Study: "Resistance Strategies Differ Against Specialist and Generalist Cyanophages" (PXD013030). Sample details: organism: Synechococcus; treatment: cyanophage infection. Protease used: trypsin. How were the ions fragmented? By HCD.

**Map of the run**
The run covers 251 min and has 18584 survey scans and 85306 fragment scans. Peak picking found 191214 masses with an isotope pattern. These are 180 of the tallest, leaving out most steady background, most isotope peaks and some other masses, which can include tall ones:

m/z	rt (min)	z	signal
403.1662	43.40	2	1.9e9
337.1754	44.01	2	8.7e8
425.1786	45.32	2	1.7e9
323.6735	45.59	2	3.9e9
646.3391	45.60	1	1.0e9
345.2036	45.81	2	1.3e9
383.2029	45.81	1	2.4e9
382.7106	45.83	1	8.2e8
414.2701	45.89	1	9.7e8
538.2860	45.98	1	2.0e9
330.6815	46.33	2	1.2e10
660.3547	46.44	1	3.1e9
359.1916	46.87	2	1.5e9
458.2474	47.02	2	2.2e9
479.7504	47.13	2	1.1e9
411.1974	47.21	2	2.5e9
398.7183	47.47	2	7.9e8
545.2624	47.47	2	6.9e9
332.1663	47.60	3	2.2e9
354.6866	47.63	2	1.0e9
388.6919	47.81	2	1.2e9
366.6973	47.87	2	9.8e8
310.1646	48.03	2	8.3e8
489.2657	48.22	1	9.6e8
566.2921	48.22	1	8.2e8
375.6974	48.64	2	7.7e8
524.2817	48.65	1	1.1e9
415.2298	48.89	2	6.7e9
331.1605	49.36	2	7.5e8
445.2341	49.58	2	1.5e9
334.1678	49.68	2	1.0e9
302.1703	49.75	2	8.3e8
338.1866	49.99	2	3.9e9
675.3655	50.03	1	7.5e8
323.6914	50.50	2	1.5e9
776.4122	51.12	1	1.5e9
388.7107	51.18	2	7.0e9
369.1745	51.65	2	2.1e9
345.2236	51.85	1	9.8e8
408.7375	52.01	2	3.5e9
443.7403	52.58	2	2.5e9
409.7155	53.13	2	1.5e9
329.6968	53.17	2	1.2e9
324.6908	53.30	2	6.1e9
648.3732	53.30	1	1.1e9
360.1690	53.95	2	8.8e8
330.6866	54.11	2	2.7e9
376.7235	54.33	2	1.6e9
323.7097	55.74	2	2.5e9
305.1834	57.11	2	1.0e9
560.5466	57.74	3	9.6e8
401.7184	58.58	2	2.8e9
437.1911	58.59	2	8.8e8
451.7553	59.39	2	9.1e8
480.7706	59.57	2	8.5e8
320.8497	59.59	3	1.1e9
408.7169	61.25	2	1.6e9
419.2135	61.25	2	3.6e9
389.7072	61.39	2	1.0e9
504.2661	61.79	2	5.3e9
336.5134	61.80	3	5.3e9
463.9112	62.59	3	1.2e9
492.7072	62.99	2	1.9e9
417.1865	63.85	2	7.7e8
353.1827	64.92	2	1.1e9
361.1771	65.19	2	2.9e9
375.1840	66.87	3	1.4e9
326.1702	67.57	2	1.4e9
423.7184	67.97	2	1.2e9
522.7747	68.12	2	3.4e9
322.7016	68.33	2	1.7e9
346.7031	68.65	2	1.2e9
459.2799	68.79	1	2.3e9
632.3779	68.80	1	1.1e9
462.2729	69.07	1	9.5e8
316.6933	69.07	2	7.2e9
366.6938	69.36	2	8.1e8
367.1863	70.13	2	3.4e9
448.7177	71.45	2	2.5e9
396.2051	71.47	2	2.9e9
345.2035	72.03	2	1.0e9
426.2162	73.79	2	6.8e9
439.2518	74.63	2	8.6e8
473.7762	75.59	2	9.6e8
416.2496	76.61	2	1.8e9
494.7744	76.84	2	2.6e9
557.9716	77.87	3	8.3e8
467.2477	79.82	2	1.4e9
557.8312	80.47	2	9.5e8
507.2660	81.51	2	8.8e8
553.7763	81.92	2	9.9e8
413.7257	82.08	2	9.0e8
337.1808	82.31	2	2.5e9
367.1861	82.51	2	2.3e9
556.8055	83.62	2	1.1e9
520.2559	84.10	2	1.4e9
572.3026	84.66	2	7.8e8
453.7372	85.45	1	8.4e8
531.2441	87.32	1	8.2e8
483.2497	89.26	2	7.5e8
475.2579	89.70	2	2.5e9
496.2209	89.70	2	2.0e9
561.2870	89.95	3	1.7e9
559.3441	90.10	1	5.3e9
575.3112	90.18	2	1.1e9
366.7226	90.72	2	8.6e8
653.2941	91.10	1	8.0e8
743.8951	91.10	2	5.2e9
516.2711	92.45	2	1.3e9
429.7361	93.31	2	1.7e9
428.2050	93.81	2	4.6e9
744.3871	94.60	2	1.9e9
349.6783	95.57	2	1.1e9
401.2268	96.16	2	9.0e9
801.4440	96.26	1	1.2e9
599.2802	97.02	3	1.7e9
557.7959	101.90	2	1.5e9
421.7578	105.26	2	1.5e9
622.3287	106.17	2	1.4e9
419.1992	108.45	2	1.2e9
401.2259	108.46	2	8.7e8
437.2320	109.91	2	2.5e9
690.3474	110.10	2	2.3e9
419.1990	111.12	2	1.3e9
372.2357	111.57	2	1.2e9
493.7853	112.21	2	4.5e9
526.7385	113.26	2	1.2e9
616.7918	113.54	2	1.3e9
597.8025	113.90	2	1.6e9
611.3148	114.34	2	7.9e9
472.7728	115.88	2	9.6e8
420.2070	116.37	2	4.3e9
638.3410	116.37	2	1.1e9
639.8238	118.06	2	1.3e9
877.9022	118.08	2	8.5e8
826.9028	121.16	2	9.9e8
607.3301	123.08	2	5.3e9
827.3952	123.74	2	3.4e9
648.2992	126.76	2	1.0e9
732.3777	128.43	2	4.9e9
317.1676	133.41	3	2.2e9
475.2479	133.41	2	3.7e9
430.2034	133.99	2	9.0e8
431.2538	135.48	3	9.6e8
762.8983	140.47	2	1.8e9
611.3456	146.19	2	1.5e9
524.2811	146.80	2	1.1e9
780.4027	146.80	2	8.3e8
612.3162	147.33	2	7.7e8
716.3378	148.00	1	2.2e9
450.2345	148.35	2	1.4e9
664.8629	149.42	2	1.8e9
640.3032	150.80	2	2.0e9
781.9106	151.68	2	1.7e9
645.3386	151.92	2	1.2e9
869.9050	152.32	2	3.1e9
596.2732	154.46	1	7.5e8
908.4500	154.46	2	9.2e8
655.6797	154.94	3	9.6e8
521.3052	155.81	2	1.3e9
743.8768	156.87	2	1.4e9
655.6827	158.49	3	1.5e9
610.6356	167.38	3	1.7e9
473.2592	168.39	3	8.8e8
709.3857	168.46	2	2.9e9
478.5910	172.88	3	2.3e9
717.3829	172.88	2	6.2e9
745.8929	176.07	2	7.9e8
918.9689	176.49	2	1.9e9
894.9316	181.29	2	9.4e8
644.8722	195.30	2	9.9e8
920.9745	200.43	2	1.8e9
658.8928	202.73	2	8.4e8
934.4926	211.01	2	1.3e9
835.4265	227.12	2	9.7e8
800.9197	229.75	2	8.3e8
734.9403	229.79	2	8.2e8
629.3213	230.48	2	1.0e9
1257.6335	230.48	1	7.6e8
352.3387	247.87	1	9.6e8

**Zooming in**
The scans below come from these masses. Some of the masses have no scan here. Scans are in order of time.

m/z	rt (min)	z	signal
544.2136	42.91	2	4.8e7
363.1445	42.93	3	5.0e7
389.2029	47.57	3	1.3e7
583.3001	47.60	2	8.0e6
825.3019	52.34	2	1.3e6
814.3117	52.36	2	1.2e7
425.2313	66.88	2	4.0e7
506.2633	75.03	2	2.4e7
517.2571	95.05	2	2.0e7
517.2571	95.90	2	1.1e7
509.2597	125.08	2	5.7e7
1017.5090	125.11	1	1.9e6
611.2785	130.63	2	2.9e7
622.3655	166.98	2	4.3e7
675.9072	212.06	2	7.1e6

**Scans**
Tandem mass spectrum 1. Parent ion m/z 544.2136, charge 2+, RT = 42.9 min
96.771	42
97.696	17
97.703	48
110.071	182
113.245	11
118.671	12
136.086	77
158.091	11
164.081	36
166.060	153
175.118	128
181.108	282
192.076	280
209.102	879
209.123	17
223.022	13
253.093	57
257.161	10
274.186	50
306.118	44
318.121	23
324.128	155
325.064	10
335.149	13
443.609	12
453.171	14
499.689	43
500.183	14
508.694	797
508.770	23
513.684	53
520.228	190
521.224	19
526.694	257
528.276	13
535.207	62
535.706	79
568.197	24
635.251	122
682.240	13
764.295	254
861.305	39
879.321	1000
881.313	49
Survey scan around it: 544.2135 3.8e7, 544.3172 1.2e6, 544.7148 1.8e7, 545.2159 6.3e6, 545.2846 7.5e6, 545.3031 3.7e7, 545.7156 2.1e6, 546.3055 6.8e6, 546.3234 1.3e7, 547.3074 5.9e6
Proposed peptides: {"AHDEDNAC(cam)R": 0.99}
Fragment matches: 110.071 -> immonium H | 158.091 -> y1-NH3 | 175.118 -> y1 | 181.108 -> a2 | 209.102 -> b2 | 253.093 -> HD internal | 306.118 -> b3-H2O | 318.121 -> y2-NH3 | 324.128 -> b3 | 335.149 -> y2 | 453.171 -> b4 | 499.689 -> y8-H2O++ | 500.183 -> y8-NH3++ | 508.694 -> y8++ | 520.228 -> y4 | 535.207 -> precursor-H2O++ | 535.706 -> precursor-H2O++ 13C | 568.197 -> b5 | 635.251 -> y5 | 682.240 -> b6 | 764.295 -> y6 | 861.305 -> y7-H2O | 879.321 -> y7

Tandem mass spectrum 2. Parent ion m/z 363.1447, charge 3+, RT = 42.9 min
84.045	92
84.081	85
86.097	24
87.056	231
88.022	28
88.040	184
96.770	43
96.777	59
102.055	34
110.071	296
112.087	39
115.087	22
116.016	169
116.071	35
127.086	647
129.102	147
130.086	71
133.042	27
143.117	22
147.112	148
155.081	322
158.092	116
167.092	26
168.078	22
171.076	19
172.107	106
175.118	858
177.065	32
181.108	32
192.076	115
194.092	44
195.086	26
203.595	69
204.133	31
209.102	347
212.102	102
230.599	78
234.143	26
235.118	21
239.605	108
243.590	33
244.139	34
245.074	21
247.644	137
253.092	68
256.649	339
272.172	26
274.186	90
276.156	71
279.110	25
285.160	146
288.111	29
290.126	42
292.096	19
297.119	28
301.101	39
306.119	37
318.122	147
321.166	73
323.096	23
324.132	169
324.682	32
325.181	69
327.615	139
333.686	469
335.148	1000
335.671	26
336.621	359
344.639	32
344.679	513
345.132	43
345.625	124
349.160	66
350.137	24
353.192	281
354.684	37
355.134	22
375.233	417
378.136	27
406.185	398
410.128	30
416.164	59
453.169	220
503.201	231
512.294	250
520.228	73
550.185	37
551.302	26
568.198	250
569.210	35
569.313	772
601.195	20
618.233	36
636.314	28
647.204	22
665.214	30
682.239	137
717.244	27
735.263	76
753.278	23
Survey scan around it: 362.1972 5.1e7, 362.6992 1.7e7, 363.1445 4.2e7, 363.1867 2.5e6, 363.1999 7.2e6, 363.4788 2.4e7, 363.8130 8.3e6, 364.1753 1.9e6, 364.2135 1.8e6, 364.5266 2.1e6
Same neutral mass as scan 1, in a different charge state and at about the same time. Shared peaks include that scan's b2, b3, b4, b5, b6, y1, y2 and y4.
Proposed peptides: {"AHDEDNAC(cam)R": 0.99}
Fragment matches: 84.045 -> immonium E-H2O | 87.056 -> immonium N | 88.040 -> immonium D | 102.055 -> immonium E | 110.071 -> immonium H | 112.087 -> immonium R-NH3 | 133.042 -> immonium C(cam) | 158.092 -> y1-NH3 | 168.078 -> y2++ | 175.118 -> y1 | 181.108 -> a2 | 195.086 -> y3-NH3++ | 203.595 -> y3++ | 209.102 -> b2 | 306.119 -> b3-H2O | 318.122 -> y2-NH3 | 324.132 -> b3 | 335.148 -> y2 | 406.185 -> y3 | 453.169 -> b4 | 503.201 -> y4-NH3 | 520.228 -> y4 | 550.185 -> b5-H2O | 568.198 -> b5 | 618.233 -> y5-NH3 | 665.214 -> b6-NH3 | 682.239 -> b6 | 735.263 -> b7-H2O | 753.278 -> b7
Likely also present: GPGHTVR, 2+, precursor 362.20. Ions: 155.081 -> b2 | 212.102 -> b3 | 274.186 -> y2 | 349.160 -> b4 | 375.233 -> y3 | 512.294 -> y4 | 569.313 -> y5

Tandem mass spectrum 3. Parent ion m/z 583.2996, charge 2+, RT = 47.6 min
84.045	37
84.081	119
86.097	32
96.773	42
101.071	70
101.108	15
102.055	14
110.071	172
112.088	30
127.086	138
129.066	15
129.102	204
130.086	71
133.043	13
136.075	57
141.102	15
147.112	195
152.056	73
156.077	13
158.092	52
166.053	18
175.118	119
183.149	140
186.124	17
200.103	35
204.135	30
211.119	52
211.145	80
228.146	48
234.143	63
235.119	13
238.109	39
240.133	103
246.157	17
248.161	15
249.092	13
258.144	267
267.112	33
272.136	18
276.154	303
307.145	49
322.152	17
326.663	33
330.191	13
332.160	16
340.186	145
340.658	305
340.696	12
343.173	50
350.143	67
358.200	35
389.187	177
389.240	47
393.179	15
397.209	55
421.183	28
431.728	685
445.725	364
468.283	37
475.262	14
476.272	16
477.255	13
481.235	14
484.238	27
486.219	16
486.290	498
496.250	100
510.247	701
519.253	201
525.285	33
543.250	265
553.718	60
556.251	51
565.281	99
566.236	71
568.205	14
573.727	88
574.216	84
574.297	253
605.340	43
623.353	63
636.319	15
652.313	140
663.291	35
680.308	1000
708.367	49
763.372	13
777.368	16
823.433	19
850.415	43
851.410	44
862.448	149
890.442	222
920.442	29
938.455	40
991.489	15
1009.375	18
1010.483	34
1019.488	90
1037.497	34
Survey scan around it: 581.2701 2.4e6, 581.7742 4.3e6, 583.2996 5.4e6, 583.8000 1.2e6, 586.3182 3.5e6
Proposed peptides: {"ARDAEHPIEK": 0.99}
Fragment matches: 84.045 -> immonium E-H2O | 84.081 -> immonium K-NH3 | 86.097 -> immonium L/I | 101.108 -> immonium K | 102.055 -> immonium E | 110.071 -> immonium H | 112.088 -> immonium R-NH3 | 129.102 -> y1-H2O | 130.086 -> y1-NH3 | 147.112 -> y1 | 183.149 -> PI-CO internal | 211.119 -> b2-NH3 | 211.145 -> PI internal | 228.146 -> b2 | 235.119 -> HP internal | 258.144 -> y2-H2O | 272.136 -> RD internal | 276.154 -> y2 | 340.186 -> PIE internal | 340.658 -> b6++ | 343.173 -> b3 | 389.187 -> b7++ | 389.240 -> y3 | 445.725 -> b8++ | 468.283 -> y4-H2O | 486.290 -> y4 | 510.247 -> b9++ | 543.250 -> b5 | 574.297 -> precursor-H2O++ | 605.340 -> y5-H2O | 623.353 -> y5 | 652.313 -> a6 | 663.291 -> b6-NH3 | 680.308 -> b6 | 777.368 -> b7 | 823.433 -> y7 | 862.448 -> a8 | 890.442 -> b8 | 920.442 -> y8-H2O | 938.455 -> y8 | 991.489 -> a9 | 1019.488 -> b9

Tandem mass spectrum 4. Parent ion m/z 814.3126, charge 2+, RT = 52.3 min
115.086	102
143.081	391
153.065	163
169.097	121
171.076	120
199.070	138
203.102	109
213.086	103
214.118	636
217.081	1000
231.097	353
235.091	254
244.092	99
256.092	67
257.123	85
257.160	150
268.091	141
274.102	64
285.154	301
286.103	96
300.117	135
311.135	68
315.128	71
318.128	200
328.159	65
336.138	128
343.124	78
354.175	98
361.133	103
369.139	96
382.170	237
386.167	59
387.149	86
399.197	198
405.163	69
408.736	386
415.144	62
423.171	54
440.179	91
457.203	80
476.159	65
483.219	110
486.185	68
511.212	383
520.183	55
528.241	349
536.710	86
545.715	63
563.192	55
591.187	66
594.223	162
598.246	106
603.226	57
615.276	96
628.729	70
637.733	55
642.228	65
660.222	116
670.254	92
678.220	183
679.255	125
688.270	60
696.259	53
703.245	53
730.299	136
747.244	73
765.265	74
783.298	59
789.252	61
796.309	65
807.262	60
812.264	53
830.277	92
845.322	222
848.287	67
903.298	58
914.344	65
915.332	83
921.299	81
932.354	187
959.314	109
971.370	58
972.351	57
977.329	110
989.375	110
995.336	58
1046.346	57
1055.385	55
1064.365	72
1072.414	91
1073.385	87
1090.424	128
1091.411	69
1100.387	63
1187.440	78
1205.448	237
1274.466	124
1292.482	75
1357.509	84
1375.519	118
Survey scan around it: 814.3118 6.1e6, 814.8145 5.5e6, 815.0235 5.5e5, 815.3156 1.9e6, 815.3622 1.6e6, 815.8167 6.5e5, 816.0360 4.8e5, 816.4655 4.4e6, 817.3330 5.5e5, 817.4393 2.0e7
Proposed peptides: {"AAAANESDDSGTDSTES": 0.99}
Fragment matches: 115.086 -> a2 | 143.081 -> b2 | 203.102 -> TE-CO internal | 213.086 -> TE-H2O internal | 214.118 -> b3 | 217.081 -> y2-H2O | 231.097 -> TE internal | 235.091 -> y2 | 244.092 -> NE internal | 256.092 -> GTD-H2O internal | 257.123 -> AAN internal | 257.160 -> a4 | 274.102 -> GTD internal | 285.154 -> b4 | 315.128 -> ANE internal | 318.128 -> y3-H2O | 328.159 -> AAAN internal | 336.138 -> y3 | 361.133 -> DSGT internal | 382.170 -> b5-NH3 | 386.167 -> AANE internal | 399.197 -> b5 | 405.163 -> y4-H2O | 423.171 -> y4 | 511.212 -> b6-NH3 | 520.183 -> y5-H2O | 528.241 -> b6 | 598.246 -> b7-NH3 | 615.276 -> b7 | 696.259 -> y7 | 730.299 -> b8 | 783.298 -> y8 | 845.322 -> b9 | 914.344 -> b10-H2O | 915.332 -> b10-NH3 | 932.354 -> b10 | 971.370 -> b11-H2O | 972.351 -> b11-NH3 | 989.375 -> b11 | 995.336 -> y10-H2O | 1072.414 -> b12-H2O | 1090.424 -> b12 | 1100.387 -> y11 | 1187.440 -> b13-H2O | 1205.448 -> b13 | 1274.466 -> b14-H2O | 1292.482 -> b14 | 1375.519 -> b15-H2O

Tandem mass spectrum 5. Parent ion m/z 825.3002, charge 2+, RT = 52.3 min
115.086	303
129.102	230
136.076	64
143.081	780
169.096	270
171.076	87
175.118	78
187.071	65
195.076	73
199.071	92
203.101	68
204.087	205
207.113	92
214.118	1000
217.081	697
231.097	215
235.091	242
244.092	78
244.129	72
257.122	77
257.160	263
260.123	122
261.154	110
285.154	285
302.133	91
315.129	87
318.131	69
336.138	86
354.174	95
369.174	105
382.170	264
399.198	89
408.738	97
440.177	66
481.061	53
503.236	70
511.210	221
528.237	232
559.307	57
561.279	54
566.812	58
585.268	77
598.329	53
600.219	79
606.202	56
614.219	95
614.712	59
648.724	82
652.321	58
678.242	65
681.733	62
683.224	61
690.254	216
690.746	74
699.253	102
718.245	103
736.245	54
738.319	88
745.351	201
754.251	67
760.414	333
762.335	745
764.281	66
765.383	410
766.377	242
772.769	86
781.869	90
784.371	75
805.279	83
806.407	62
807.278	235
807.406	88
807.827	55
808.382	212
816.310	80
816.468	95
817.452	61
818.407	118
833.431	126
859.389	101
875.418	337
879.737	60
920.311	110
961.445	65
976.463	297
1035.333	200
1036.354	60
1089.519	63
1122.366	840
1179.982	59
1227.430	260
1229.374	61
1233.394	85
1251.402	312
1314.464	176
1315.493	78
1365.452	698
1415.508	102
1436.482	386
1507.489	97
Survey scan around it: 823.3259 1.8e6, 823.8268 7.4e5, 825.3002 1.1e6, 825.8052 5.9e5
Against scan 4, this peptide measures about 21.98 Da heavier. The peaks in common include that scan's b2, b3, b4, b5, b6, y2 and y3. Shifted by that mass: scan 4's b13 to 1227.430, b14 to 1314.464, y7 to 718.245, y8 to 805.279, y11 to 1122.366.
Proposed peptides: {"AAAANESDDSGTDSTES + a sodium ion in place of a proton (+21.982 Da) (site open)": 0.90}
Fragment matches: 115.086 -> a2 | 143.081 -> b2 | 203.101 -> TE-CO internal | 214.118 -> b3 | 217.081 -> y2-H2O | 231.097 -> TE internal | 235.091 -> y2 | 244.092 -> NE internal | 257.122 -> AAN internal | 257.160 -> a4 | 285.154 -> b4 | 315.129 -> ANE internal | 318.131 -> y3-H2O | 336.138 -> y3 | 382.170 -> b5-NH3 | 399.198 -> b5 | 511.210 -> b6-NH3 | 528.237 -> b6 | 718.245 -> y7 | 805.279 -> y8 | 920.311 -> y9 | 1035.333 -> y10 | 1122.366 -> y11 | 1227.430 -> b13 | 1233.394 -> y12-H2O | 1251.402 -> y12 | 1314.464 -> b14 | 1365.452 -> y13 | 1415.508 -> b15 | 1436.482 -> y14

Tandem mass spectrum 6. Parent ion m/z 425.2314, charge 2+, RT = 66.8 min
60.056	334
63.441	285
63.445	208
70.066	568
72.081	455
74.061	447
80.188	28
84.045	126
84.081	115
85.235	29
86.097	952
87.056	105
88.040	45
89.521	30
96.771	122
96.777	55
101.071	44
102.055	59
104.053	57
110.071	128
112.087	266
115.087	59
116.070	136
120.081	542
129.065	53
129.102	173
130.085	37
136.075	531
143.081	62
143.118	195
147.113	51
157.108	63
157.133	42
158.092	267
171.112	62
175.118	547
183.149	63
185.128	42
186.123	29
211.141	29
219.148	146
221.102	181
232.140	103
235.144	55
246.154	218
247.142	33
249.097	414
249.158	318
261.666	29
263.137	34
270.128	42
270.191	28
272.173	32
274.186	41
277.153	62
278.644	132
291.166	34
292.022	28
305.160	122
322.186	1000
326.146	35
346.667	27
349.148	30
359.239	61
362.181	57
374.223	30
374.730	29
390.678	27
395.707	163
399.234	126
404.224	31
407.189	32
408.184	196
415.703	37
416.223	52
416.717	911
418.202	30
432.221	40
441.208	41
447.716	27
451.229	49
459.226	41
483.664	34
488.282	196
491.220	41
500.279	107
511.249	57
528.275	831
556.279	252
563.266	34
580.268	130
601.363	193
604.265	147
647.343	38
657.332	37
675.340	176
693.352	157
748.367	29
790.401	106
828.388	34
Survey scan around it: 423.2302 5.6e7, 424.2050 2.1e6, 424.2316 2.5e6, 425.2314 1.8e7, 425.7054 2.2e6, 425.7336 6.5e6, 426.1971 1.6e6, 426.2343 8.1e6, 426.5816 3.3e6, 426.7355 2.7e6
Proposed peptides: {"(pyro)-QHLELAR": 0.99}
Fragment matches: 84.045 -> a1 | 86.097 -> immonium L/I | 101.071 -> immonium Q | 102.055 -> immonium E | 110.071 -> immonium H | 112.087 -> immonium R-NH3 | 157.108 -> y1-H2O | 158.092 -> y1-NH3 | 175.118 -> y1 | 221.102 -> a2 | 246.154 -> y2 | 249.097 -> b2 | 359.239 -> y3 | 362.181 -> b3 | 416.223 -> precursor-H2O++ | 416.717 -> precursor-NH3++ | 488.282 -> y4 | 491.220 -> b4 | 601.363 -> y5 | 647.343 -> a6 | 657.332 -> b6-H2O | 675.340 -> b6

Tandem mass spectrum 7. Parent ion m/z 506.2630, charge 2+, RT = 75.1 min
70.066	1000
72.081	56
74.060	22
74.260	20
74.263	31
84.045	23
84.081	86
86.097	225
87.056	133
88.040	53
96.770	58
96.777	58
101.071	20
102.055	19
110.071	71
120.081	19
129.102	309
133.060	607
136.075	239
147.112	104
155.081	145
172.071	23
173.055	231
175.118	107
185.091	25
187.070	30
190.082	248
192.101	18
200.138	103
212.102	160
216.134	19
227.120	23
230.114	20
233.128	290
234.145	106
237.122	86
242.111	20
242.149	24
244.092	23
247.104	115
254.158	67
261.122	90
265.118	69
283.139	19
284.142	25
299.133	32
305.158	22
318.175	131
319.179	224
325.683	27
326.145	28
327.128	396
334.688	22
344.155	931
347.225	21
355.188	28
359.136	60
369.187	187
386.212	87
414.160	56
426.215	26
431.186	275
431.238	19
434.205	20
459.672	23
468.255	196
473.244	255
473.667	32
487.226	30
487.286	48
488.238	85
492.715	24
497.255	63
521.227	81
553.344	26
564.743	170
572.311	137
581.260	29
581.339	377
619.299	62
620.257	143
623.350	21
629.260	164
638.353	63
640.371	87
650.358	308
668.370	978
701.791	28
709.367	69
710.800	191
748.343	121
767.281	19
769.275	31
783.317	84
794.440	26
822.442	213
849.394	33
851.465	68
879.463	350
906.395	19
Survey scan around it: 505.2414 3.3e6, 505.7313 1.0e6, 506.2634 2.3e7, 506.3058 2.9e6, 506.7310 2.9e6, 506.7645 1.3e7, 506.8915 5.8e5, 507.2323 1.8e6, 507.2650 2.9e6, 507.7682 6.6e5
Proposed peptides: {"RPDVISPGGN": 0.99}
Fragment matches: 70.066 -> immonium P | 72.081 -> immonium V | 86.097 -> immonium L/I | 87.056 -> immonium N | 88.040 -> immonium D | 133.060 -> y1 | 155.081 -> PG internal | 172.071 -> y2-H2O | 173.055 -> y2-NH3 | 185.091 -> SP internal | 190.082 -> y2 | 212.102 -> PGG internal | 242.111 -> SPG internal | 247.104 -> y3 | 254.158 -> b2 | 299.133 -> SPGG internal | 325.683 -> b6-H2O++ | 326.145 -> y4-H2O | 327.128 -> y4-NH3 | 334.688 -> b6++ | 344.155 -> y4 | 369.187 -> b3 | 414.160 -> y5-NH3 | 431.186 -> y5 | 468.255 -> b4 | 497.255 -> precursor-H2O++ | 553.344 -> a5 | 581.339 -> b5 | 640.371 -> a6 | 650.358 -> b6-H2O | 668.370 -> b6 | 822.442 -> b8 | 851.465 -> a9 | 879.463 -> b9

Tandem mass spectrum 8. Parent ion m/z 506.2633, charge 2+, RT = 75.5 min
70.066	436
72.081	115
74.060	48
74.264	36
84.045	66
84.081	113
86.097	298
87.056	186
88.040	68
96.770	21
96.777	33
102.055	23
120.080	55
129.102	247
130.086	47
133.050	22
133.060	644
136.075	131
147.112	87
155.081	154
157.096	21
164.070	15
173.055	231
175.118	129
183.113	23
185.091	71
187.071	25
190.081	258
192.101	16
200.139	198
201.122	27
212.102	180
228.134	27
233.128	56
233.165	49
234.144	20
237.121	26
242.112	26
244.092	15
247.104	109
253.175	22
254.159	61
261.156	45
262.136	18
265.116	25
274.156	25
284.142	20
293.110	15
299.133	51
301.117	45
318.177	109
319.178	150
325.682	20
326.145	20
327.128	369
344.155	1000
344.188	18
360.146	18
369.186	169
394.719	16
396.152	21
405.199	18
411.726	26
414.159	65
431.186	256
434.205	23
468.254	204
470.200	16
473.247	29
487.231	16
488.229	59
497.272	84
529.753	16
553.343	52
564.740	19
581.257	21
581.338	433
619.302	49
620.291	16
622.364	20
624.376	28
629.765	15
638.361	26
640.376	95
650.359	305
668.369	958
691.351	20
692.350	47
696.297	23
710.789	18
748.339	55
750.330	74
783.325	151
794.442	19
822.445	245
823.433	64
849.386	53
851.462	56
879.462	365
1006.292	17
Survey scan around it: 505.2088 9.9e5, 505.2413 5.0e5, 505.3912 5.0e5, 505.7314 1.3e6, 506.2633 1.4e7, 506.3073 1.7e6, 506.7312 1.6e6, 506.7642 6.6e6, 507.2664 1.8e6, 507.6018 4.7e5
Same precursor as scan 7 and at about the same time. Recurring here: that scan's b6, b8, b9, y1, y2, y3, y4 and y5.
Proposed peptides: {"RPDVISPGGN": 0.99}
Fragment matches: 70.066 -> immonium P | 72.081 -> immonium V | 86.097 -> immonium L/I | 87.056 -> immonium N | 88.040 -> immonium D | 133.060 -> y1 | 155.081 -> PG internal | 157.096 -> SP-CO internal | 173.055 -> y2-NH3 | 183.113 -> IS-H2O internal | 185.091 -> SP internal | 190.081 -> y2 | 201.122 -> IS internal | 212.102 -> PGG internal | 242.112 -> SPG internal | 247.104 -> y3 | 254.159 -> b2 | 299.133 -> SPGG internal | 325.682 -> b6-H2O++ | 326.145 -> y4-H2O | 327.128 -> y4-NH3 | 344.155 -> y4 | 369.186 -> b3 | 411.726 -> b8++ | 414.159 -> y5-NH3 | 431.186 -> y5 | 468.254 -> b4 | 553.343 -> a5 | 581.338 -> b5 | 640.376 -> a6 | 650.359 -> b6-H2O | 668.369 -> b6 | 822.445 -> b8 | 879.462 -> b9

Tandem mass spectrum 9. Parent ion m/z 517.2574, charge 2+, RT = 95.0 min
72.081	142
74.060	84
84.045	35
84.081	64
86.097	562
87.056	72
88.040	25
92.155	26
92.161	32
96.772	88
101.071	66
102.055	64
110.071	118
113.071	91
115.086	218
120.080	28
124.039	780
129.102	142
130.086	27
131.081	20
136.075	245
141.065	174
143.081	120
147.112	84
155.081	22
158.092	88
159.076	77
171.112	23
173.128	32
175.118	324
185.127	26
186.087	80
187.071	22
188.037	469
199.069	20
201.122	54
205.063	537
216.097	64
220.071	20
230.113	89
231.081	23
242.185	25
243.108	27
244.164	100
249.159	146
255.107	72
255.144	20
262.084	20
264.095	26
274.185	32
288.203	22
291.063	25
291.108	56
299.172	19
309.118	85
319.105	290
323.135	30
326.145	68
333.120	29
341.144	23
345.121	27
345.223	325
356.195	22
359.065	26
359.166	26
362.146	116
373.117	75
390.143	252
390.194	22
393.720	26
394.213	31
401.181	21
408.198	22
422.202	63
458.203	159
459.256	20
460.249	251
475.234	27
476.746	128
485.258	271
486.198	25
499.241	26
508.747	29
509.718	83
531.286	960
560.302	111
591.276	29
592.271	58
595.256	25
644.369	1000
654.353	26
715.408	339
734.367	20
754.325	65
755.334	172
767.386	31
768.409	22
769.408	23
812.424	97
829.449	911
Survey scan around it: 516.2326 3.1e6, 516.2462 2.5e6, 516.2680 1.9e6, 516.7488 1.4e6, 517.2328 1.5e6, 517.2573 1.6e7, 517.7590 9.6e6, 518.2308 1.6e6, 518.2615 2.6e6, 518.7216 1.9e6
Proposed peptides: {"GM(ox)NALADAVR": 0.99}
Fragment matches: 72.081 -> immonium V | 86.097 -> immonium L/I | 87.056 -> immonium N | 88.040 -> immonium D | 141.065 -> b2-CH4SO | 158.092 -> y1-NH3 | 159.076 -> AD-CO internal | 171.112 -> AV internal | 175.118 -> y1 | 185.127 -> AL internal | 186.087 -> NA internal | 187.071 -> AD internal | 205.063 -> b2 | 255.107 -> b3-CH4SO | 262.084 -> M(ox)N internal | 274.185 -> y2 | 291.108 -> a3 | 299.172 -> NAL internal | 319.105 -> b3 | 326.145 -> b4-CH4SO | 333.120 -> M(ox)NA internal | 345.223 -> y3 | 362.146 -> a4 | 373.117 -> b4-NH3 | 390.143 -> b4 | 460.249 -> y4 | 485.258 -> precursor-CH4SO++ | 486.198 -> b5-NH3 | 508.747 -> precursor-NH3++ | 531.286 -> y5 | 644.369 -> y6 | 715.408 -> y7 | 812.424 -> y8-NH3 | 829.449 -> y8

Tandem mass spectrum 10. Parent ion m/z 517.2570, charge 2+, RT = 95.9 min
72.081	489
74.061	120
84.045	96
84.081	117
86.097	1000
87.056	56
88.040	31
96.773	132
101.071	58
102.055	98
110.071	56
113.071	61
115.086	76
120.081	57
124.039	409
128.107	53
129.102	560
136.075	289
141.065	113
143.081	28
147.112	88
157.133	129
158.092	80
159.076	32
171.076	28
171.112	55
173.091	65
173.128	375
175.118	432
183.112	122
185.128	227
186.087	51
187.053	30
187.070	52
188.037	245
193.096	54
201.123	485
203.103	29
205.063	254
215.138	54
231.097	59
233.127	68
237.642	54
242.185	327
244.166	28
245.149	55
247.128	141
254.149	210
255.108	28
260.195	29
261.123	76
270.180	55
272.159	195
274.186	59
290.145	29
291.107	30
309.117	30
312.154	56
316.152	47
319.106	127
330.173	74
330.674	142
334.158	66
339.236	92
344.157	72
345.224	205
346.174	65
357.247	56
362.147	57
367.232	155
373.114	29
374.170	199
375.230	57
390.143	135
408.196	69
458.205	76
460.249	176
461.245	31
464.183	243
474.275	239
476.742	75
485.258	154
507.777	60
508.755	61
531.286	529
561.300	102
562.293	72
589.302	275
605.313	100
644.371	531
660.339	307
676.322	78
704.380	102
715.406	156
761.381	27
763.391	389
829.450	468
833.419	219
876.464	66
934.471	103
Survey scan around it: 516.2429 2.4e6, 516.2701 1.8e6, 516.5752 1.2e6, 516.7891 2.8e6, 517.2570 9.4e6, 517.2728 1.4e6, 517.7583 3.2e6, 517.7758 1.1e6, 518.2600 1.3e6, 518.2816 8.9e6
The same precursor as scan 9. The peaks in common include that scan's y1, y2, y3, y4, y5, y6, y7 and y8.
Proposed peptides: {"GM(ox)NALADAVR": 0.99}
Fragment matches: 72.081 -> immonium V | 86.097 -> immonium L/I | 87.056 -> immonium N | 88.040 -> immonium D | 141.065 -> b2-CH4SO | 158.092 -> y1-NH3 | 175.118 -> y1 | 187.053 -> b2-H2O | 205.063 -> b2 | 255.108 -> b3-CH4SO | 274.186 -> y2 | 291.107 -> a3 | 319.106 -> b3 | 345.224 -> y3 | 362.147 -> a4 | 373.114 -> b4-NH3 | 390.143 -> b4 | 460.249 -> y4 | 485.258 -> precursor-CH4SO++ | 531.286 -> y5 | 644.371 -> y6 | 715.406 -> y7 | 829.450 -> y8

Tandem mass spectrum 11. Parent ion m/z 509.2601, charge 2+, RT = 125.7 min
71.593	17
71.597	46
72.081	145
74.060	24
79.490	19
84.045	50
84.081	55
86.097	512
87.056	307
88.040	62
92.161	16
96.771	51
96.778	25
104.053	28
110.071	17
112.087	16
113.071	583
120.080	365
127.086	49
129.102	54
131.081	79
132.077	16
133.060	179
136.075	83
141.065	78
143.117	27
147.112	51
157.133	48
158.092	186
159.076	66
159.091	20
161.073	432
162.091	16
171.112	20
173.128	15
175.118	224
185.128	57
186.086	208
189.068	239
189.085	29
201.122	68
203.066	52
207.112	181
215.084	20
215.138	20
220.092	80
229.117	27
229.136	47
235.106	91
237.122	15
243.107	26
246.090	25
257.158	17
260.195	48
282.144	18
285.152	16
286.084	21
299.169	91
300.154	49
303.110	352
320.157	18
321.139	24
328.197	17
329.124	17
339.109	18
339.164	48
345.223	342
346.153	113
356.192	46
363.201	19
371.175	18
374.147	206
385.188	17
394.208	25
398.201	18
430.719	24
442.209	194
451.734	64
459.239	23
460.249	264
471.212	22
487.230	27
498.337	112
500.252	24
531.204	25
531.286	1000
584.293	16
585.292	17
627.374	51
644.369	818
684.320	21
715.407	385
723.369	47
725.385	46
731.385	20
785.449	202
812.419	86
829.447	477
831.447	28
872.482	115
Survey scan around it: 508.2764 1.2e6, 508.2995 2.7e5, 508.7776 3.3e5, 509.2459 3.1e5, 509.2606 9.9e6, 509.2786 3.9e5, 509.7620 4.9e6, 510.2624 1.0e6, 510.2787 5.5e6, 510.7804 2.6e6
Compared with scan 10, the neutral mass is about 15.99 Da lighter. The peaks in common include scan 10's y1, y3, y4, y5, y6, y7 and y8. Moved by the same mass: that scan's b2 to 189.068, b3 to 303.110, b4 to 374.147.
Proposed peptides: {"GMNALADAVR": 0.99}
Fragment matches: 72.081 -> immonium V | 86.097 -> immonium L/I | 87.056 -> immonium N | 88.040 -> immonium D | 104.053 -> immonium M | 112.087 -> immonium R-NH3 | 143.117 -> AV-CO internal | 157.133 -> AL-CO internal | 158.092 -> y1-NH3 | 161.073 -> a2 | 171.112 -> AV internal | 175.118 -> y1 | 185.128 -> AL internal | 186.086 -> NA internal | 189.068 -> b2 | 246.090 -> MN internal | 257.158 -> y2-NH3 | 286.084 -> b3-NH3 | 299.169 -> NAL internal | 300.154 -> LAD internal | 303.110 -> b3 | 328.197 -> y3-NH3 | 345.223 -> y3 | 346.153 -> a4 | 374.147 -> b4 | 459.239 -> a5 | 460.249 -> y4 | 487.230 -> b5 | 500.252 -> precursor-H2O++ | 531.286 -> y5 | 644.369 -> y6 | 715.407 -> y7 | 812.419 -> y8-NH3 | 829.447 -> y8

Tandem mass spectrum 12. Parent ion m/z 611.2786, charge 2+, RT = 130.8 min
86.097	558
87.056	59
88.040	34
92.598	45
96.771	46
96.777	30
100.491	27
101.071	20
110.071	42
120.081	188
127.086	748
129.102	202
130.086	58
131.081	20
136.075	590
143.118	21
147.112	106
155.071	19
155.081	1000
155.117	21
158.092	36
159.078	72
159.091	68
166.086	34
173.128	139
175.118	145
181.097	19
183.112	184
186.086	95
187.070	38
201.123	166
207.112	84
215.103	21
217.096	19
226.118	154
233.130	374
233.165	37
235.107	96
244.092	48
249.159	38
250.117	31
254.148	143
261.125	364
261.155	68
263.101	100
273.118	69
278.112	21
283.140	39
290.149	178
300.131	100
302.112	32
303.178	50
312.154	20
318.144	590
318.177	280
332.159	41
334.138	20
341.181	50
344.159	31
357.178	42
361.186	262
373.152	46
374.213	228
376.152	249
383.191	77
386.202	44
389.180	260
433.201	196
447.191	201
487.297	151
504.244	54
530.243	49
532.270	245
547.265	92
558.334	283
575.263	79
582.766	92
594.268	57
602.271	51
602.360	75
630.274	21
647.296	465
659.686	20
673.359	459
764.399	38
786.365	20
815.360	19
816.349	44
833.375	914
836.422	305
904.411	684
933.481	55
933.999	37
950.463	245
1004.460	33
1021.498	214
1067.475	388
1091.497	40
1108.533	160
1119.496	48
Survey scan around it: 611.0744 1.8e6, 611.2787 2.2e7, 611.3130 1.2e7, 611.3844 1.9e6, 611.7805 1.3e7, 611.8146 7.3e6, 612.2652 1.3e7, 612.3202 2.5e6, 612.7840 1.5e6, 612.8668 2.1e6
Proposed peptides: {"GPYAWDVDGNK": 0.99}
Fragment matches: 87.056 -> immonium N | 88.040 -> immonium D | 127.086 -> a2 | 129.102 -> y1-H2O | 130.086 -> y1-NH3 | 136.075 -> immonium Y | 147.112 -> y1 | 155.081 -> b2 | 159.091 -> immonium W | 207.112 -> YA-CO internal | 215.103 -> DV internal | 235.107 -> YA internal | 261.155 -> y2 | 290.149 -> a3 | 300.131 -> b3-H2O | 302.112 -> WD internal | 318.144 -> b3 | 318.177 -> y3 | 332.159 -> PYA internal | 361.186 -> a4 | 373.152 -> AWD internal | 389.180 -> b4 | 433.201 -> y4 | 532.270 -> y5 | 547.265 -> a5 | 575.263 -> b5 | 582.766 -> y10++ | 602.271 -> precursor-H2O++ | 630.274 -> y6-NH3 | 647.296 -> y6 | 815.360 -> y7-H2O | 816.349 -> y7-NH3 | 833.375 -> y7 | 904.411 -> y8 | 1067.475 -> y9

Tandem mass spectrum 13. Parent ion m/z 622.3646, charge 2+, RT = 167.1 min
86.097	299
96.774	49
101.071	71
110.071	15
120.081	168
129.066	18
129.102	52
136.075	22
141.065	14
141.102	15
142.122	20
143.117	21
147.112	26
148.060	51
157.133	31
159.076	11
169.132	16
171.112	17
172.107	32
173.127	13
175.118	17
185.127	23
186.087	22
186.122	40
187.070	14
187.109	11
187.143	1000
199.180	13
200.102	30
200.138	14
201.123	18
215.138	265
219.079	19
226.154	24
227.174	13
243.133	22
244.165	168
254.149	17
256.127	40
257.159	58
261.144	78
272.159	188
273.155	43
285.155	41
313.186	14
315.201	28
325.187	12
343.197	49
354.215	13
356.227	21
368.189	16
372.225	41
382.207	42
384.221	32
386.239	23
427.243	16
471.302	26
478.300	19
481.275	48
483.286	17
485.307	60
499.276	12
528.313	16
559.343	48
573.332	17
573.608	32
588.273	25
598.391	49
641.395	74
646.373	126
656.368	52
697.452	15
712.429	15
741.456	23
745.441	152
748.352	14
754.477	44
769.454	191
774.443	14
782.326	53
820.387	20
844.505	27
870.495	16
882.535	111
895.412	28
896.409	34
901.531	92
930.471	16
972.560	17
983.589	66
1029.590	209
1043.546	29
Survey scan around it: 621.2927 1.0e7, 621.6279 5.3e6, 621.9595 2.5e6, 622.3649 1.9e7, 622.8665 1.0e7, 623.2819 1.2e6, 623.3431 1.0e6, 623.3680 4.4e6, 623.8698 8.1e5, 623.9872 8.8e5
Proposed peptides: {"TIGAGVVSK(cam)IIE": 0.90}
Fragment matches: 86.097 -> immonium L/I | 101.071 -> GA-CO internal | 129.066 -> GA internal | 143.117 -> IG-CO internal | 148.060 -> y1 | 171.112 -> IG internal | 186.087 -> GAG internal | 187.109 -> VS internal | 187.143 -> a2 | 199.180 -> II-CO internal | 215.138 -> b2 | 227.174 -> II internal | 243.133 -> y2-H2O | 244.165 -> a3 | 254.149 -> b3-H2O | 261.144 -> y2 | 272.159 -> b3 | 273.155 -> SK(cam) internal | 285.155 -> GAGV internal | 315.201 -> a4 | 325.187 -> b4-H2O | 343.197 -> b4 | 354.215 -> VSK(cam)-H2O internal | 372.225 -> VSK(cam) internal | 382.207 -> b5-H2O | 386.239 -> SK(cam)I internal | 427.243 -> b9-NH3++ | 481.275 -> b6-H2O | 483.286 -> b10-H2O++ | 485.307 -> VSK(cam)I internal | 559.343 -> y4 | 646.373 -> y5 | 745.441 -> y6 | 844.505 -> y7 | 870.495 -> b9 | 901.531 -> y8 | 972.560 -> y9 | 983.589 -> b10 | 1029.590 -> y10

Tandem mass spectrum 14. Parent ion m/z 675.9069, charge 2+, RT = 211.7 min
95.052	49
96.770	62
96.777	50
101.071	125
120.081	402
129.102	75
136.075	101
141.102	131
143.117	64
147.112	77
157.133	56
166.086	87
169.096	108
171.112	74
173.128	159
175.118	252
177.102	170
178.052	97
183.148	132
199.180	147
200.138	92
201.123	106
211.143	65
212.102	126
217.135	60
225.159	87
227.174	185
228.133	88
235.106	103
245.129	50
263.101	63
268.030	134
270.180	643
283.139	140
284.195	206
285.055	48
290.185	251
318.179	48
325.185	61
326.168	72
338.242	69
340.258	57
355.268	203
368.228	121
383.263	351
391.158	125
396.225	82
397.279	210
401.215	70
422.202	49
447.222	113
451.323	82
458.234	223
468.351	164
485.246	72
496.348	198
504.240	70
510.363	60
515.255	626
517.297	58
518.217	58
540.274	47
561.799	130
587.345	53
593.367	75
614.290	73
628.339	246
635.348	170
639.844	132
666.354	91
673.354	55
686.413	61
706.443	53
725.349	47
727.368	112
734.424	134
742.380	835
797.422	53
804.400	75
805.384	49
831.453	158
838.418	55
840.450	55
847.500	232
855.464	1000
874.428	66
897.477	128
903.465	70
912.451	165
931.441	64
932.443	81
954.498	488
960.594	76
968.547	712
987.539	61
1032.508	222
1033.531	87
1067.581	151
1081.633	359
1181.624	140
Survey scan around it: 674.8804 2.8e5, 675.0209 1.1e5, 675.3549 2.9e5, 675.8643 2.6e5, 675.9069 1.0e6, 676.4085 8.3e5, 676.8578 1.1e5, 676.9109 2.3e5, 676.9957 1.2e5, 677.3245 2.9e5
Proposed peptides: {"VGILLLNLGGPER": 0.99}
Fragment matches: 129.102 -> a2 | 175.118 -> y1 | 212.102 -> GGP internal | 228.133 -> LGG internal | 270.180 -> b3 | 284.195 -> GIL internal | 325.185 -> LGGP internal | 340.258 -> ILL internal | 355.268 -> a4 | 383.263 -> b4 | 397.279 -> GILL internal | 401.215 -> y3 | 458.234 -> y4 | 468.351 -> a5 | 496.348 -> b5 | 515.255 -> y5 | 628.339 -> y6 | 706.443 -> b7-NH3 | 725.349 -> y7-NH3 | 742.380 -> y7 | 855.464 -> y8 | 968.547 -> y9 | 1081.633 -> y10

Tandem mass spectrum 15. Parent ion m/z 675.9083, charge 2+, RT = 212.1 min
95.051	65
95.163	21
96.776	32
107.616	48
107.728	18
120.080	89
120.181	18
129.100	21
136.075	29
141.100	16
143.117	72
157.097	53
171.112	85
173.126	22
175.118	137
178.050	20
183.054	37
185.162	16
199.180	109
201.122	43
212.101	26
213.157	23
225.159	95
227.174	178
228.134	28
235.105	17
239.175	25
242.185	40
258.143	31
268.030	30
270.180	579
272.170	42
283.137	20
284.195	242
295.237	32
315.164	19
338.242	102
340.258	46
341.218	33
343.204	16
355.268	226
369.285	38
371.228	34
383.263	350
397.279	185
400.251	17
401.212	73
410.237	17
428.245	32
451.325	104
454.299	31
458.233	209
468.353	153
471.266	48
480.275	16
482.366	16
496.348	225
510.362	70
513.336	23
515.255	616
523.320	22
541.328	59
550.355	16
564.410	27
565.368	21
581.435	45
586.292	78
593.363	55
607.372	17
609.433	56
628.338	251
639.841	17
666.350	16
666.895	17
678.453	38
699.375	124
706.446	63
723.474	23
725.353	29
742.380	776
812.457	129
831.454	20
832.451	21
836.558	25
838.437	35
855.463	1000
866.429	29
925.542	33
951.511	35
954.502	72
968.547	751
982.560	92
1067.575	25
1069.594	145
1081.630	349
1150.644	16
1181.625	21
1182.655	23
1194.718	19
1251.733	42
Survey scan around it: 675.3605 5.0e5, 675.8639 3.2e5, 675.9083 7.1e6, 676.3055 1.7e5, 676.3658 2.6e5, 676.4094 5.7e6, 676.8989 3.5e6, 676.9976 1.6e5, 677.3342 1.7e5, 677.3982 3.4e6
The same precursor as scan 14 and at about the same time. Recurring here: scan 14's y3, y4, y5, y6, y7, y8, y9 and y10.
Proposed peptides: {"VGILLLNLGGPER": 0.99}
Fragment matches: 129.100 -> a2 | 143.117 -> GI-CO internal | 157.097 -> b2 | 171.112 -> GI internal | 175.118 -> y1 | 199.180 -> IL-CO internal | 212.101 -> GGP internal | 227.174 -> IL internal | 228.134 -> LN internal | 242.185 -> a3 | 270.180 -> b3 | 284.195 -> GIL internal | 340.258 -> ILL internal | 341.218 -> LLN internal | 355.268 -> a4 | 383.263 -> b4 | 397.279 -> GILL internal | 401.212 -> y3 | 454.299 -> LLLN internal | 458.233 -> y4 | 468.353 -> a5 | 496.348 -> b5 | 515.255 -> y5 | 581.435 -> a6 | 609.433 -> b6 | 628.338 -> y6 | 666.895 -> precursor-H2O++ | 706.446 -> b7-NH3 | 723.474 -> b7 | 725.353 -> y7-NH3 | 742.380 -> y7 | 836.558 -> b8 | 838.437 -> y8-NH3 | 855.463 -> y8 | 968.547 -> y9 | 1081.630 -> y10 | 1194.718 -> y11 | 1251.733 -> y12

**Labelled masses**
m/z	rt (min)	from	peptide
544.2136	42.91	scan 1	AHDEDNAC(cam)R
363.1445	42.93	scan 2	AHDEDNAC(cam)R
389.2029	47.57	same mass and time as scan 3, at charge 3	ARDAEHPIEK
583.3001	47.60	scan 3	ARDAEHPIEK
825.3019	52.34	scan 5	AAAANESDDSGTDSTES, carrying a sodium ion in place of a proton (+21.982 Da) at an undetermined site
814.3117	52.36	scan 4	AAAANESDDSGTDSTES
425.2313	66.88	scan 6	(pyro)-QHLELAR
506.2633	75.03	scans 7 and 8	RPDVISPGGN
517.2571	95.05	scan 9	GM(ox)NALADAVR
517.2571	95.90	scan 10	GM(ox)NALADAVR
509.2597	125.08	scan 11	GMNALADAVR
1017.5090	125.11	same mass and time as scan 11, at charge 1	GMNALADAVR
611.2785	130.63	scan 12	GPYAWDVDGNK
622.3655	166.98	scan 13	TIGAGVVSK(cam)IIE
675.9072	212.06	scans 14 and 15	VGILLLNLGGPER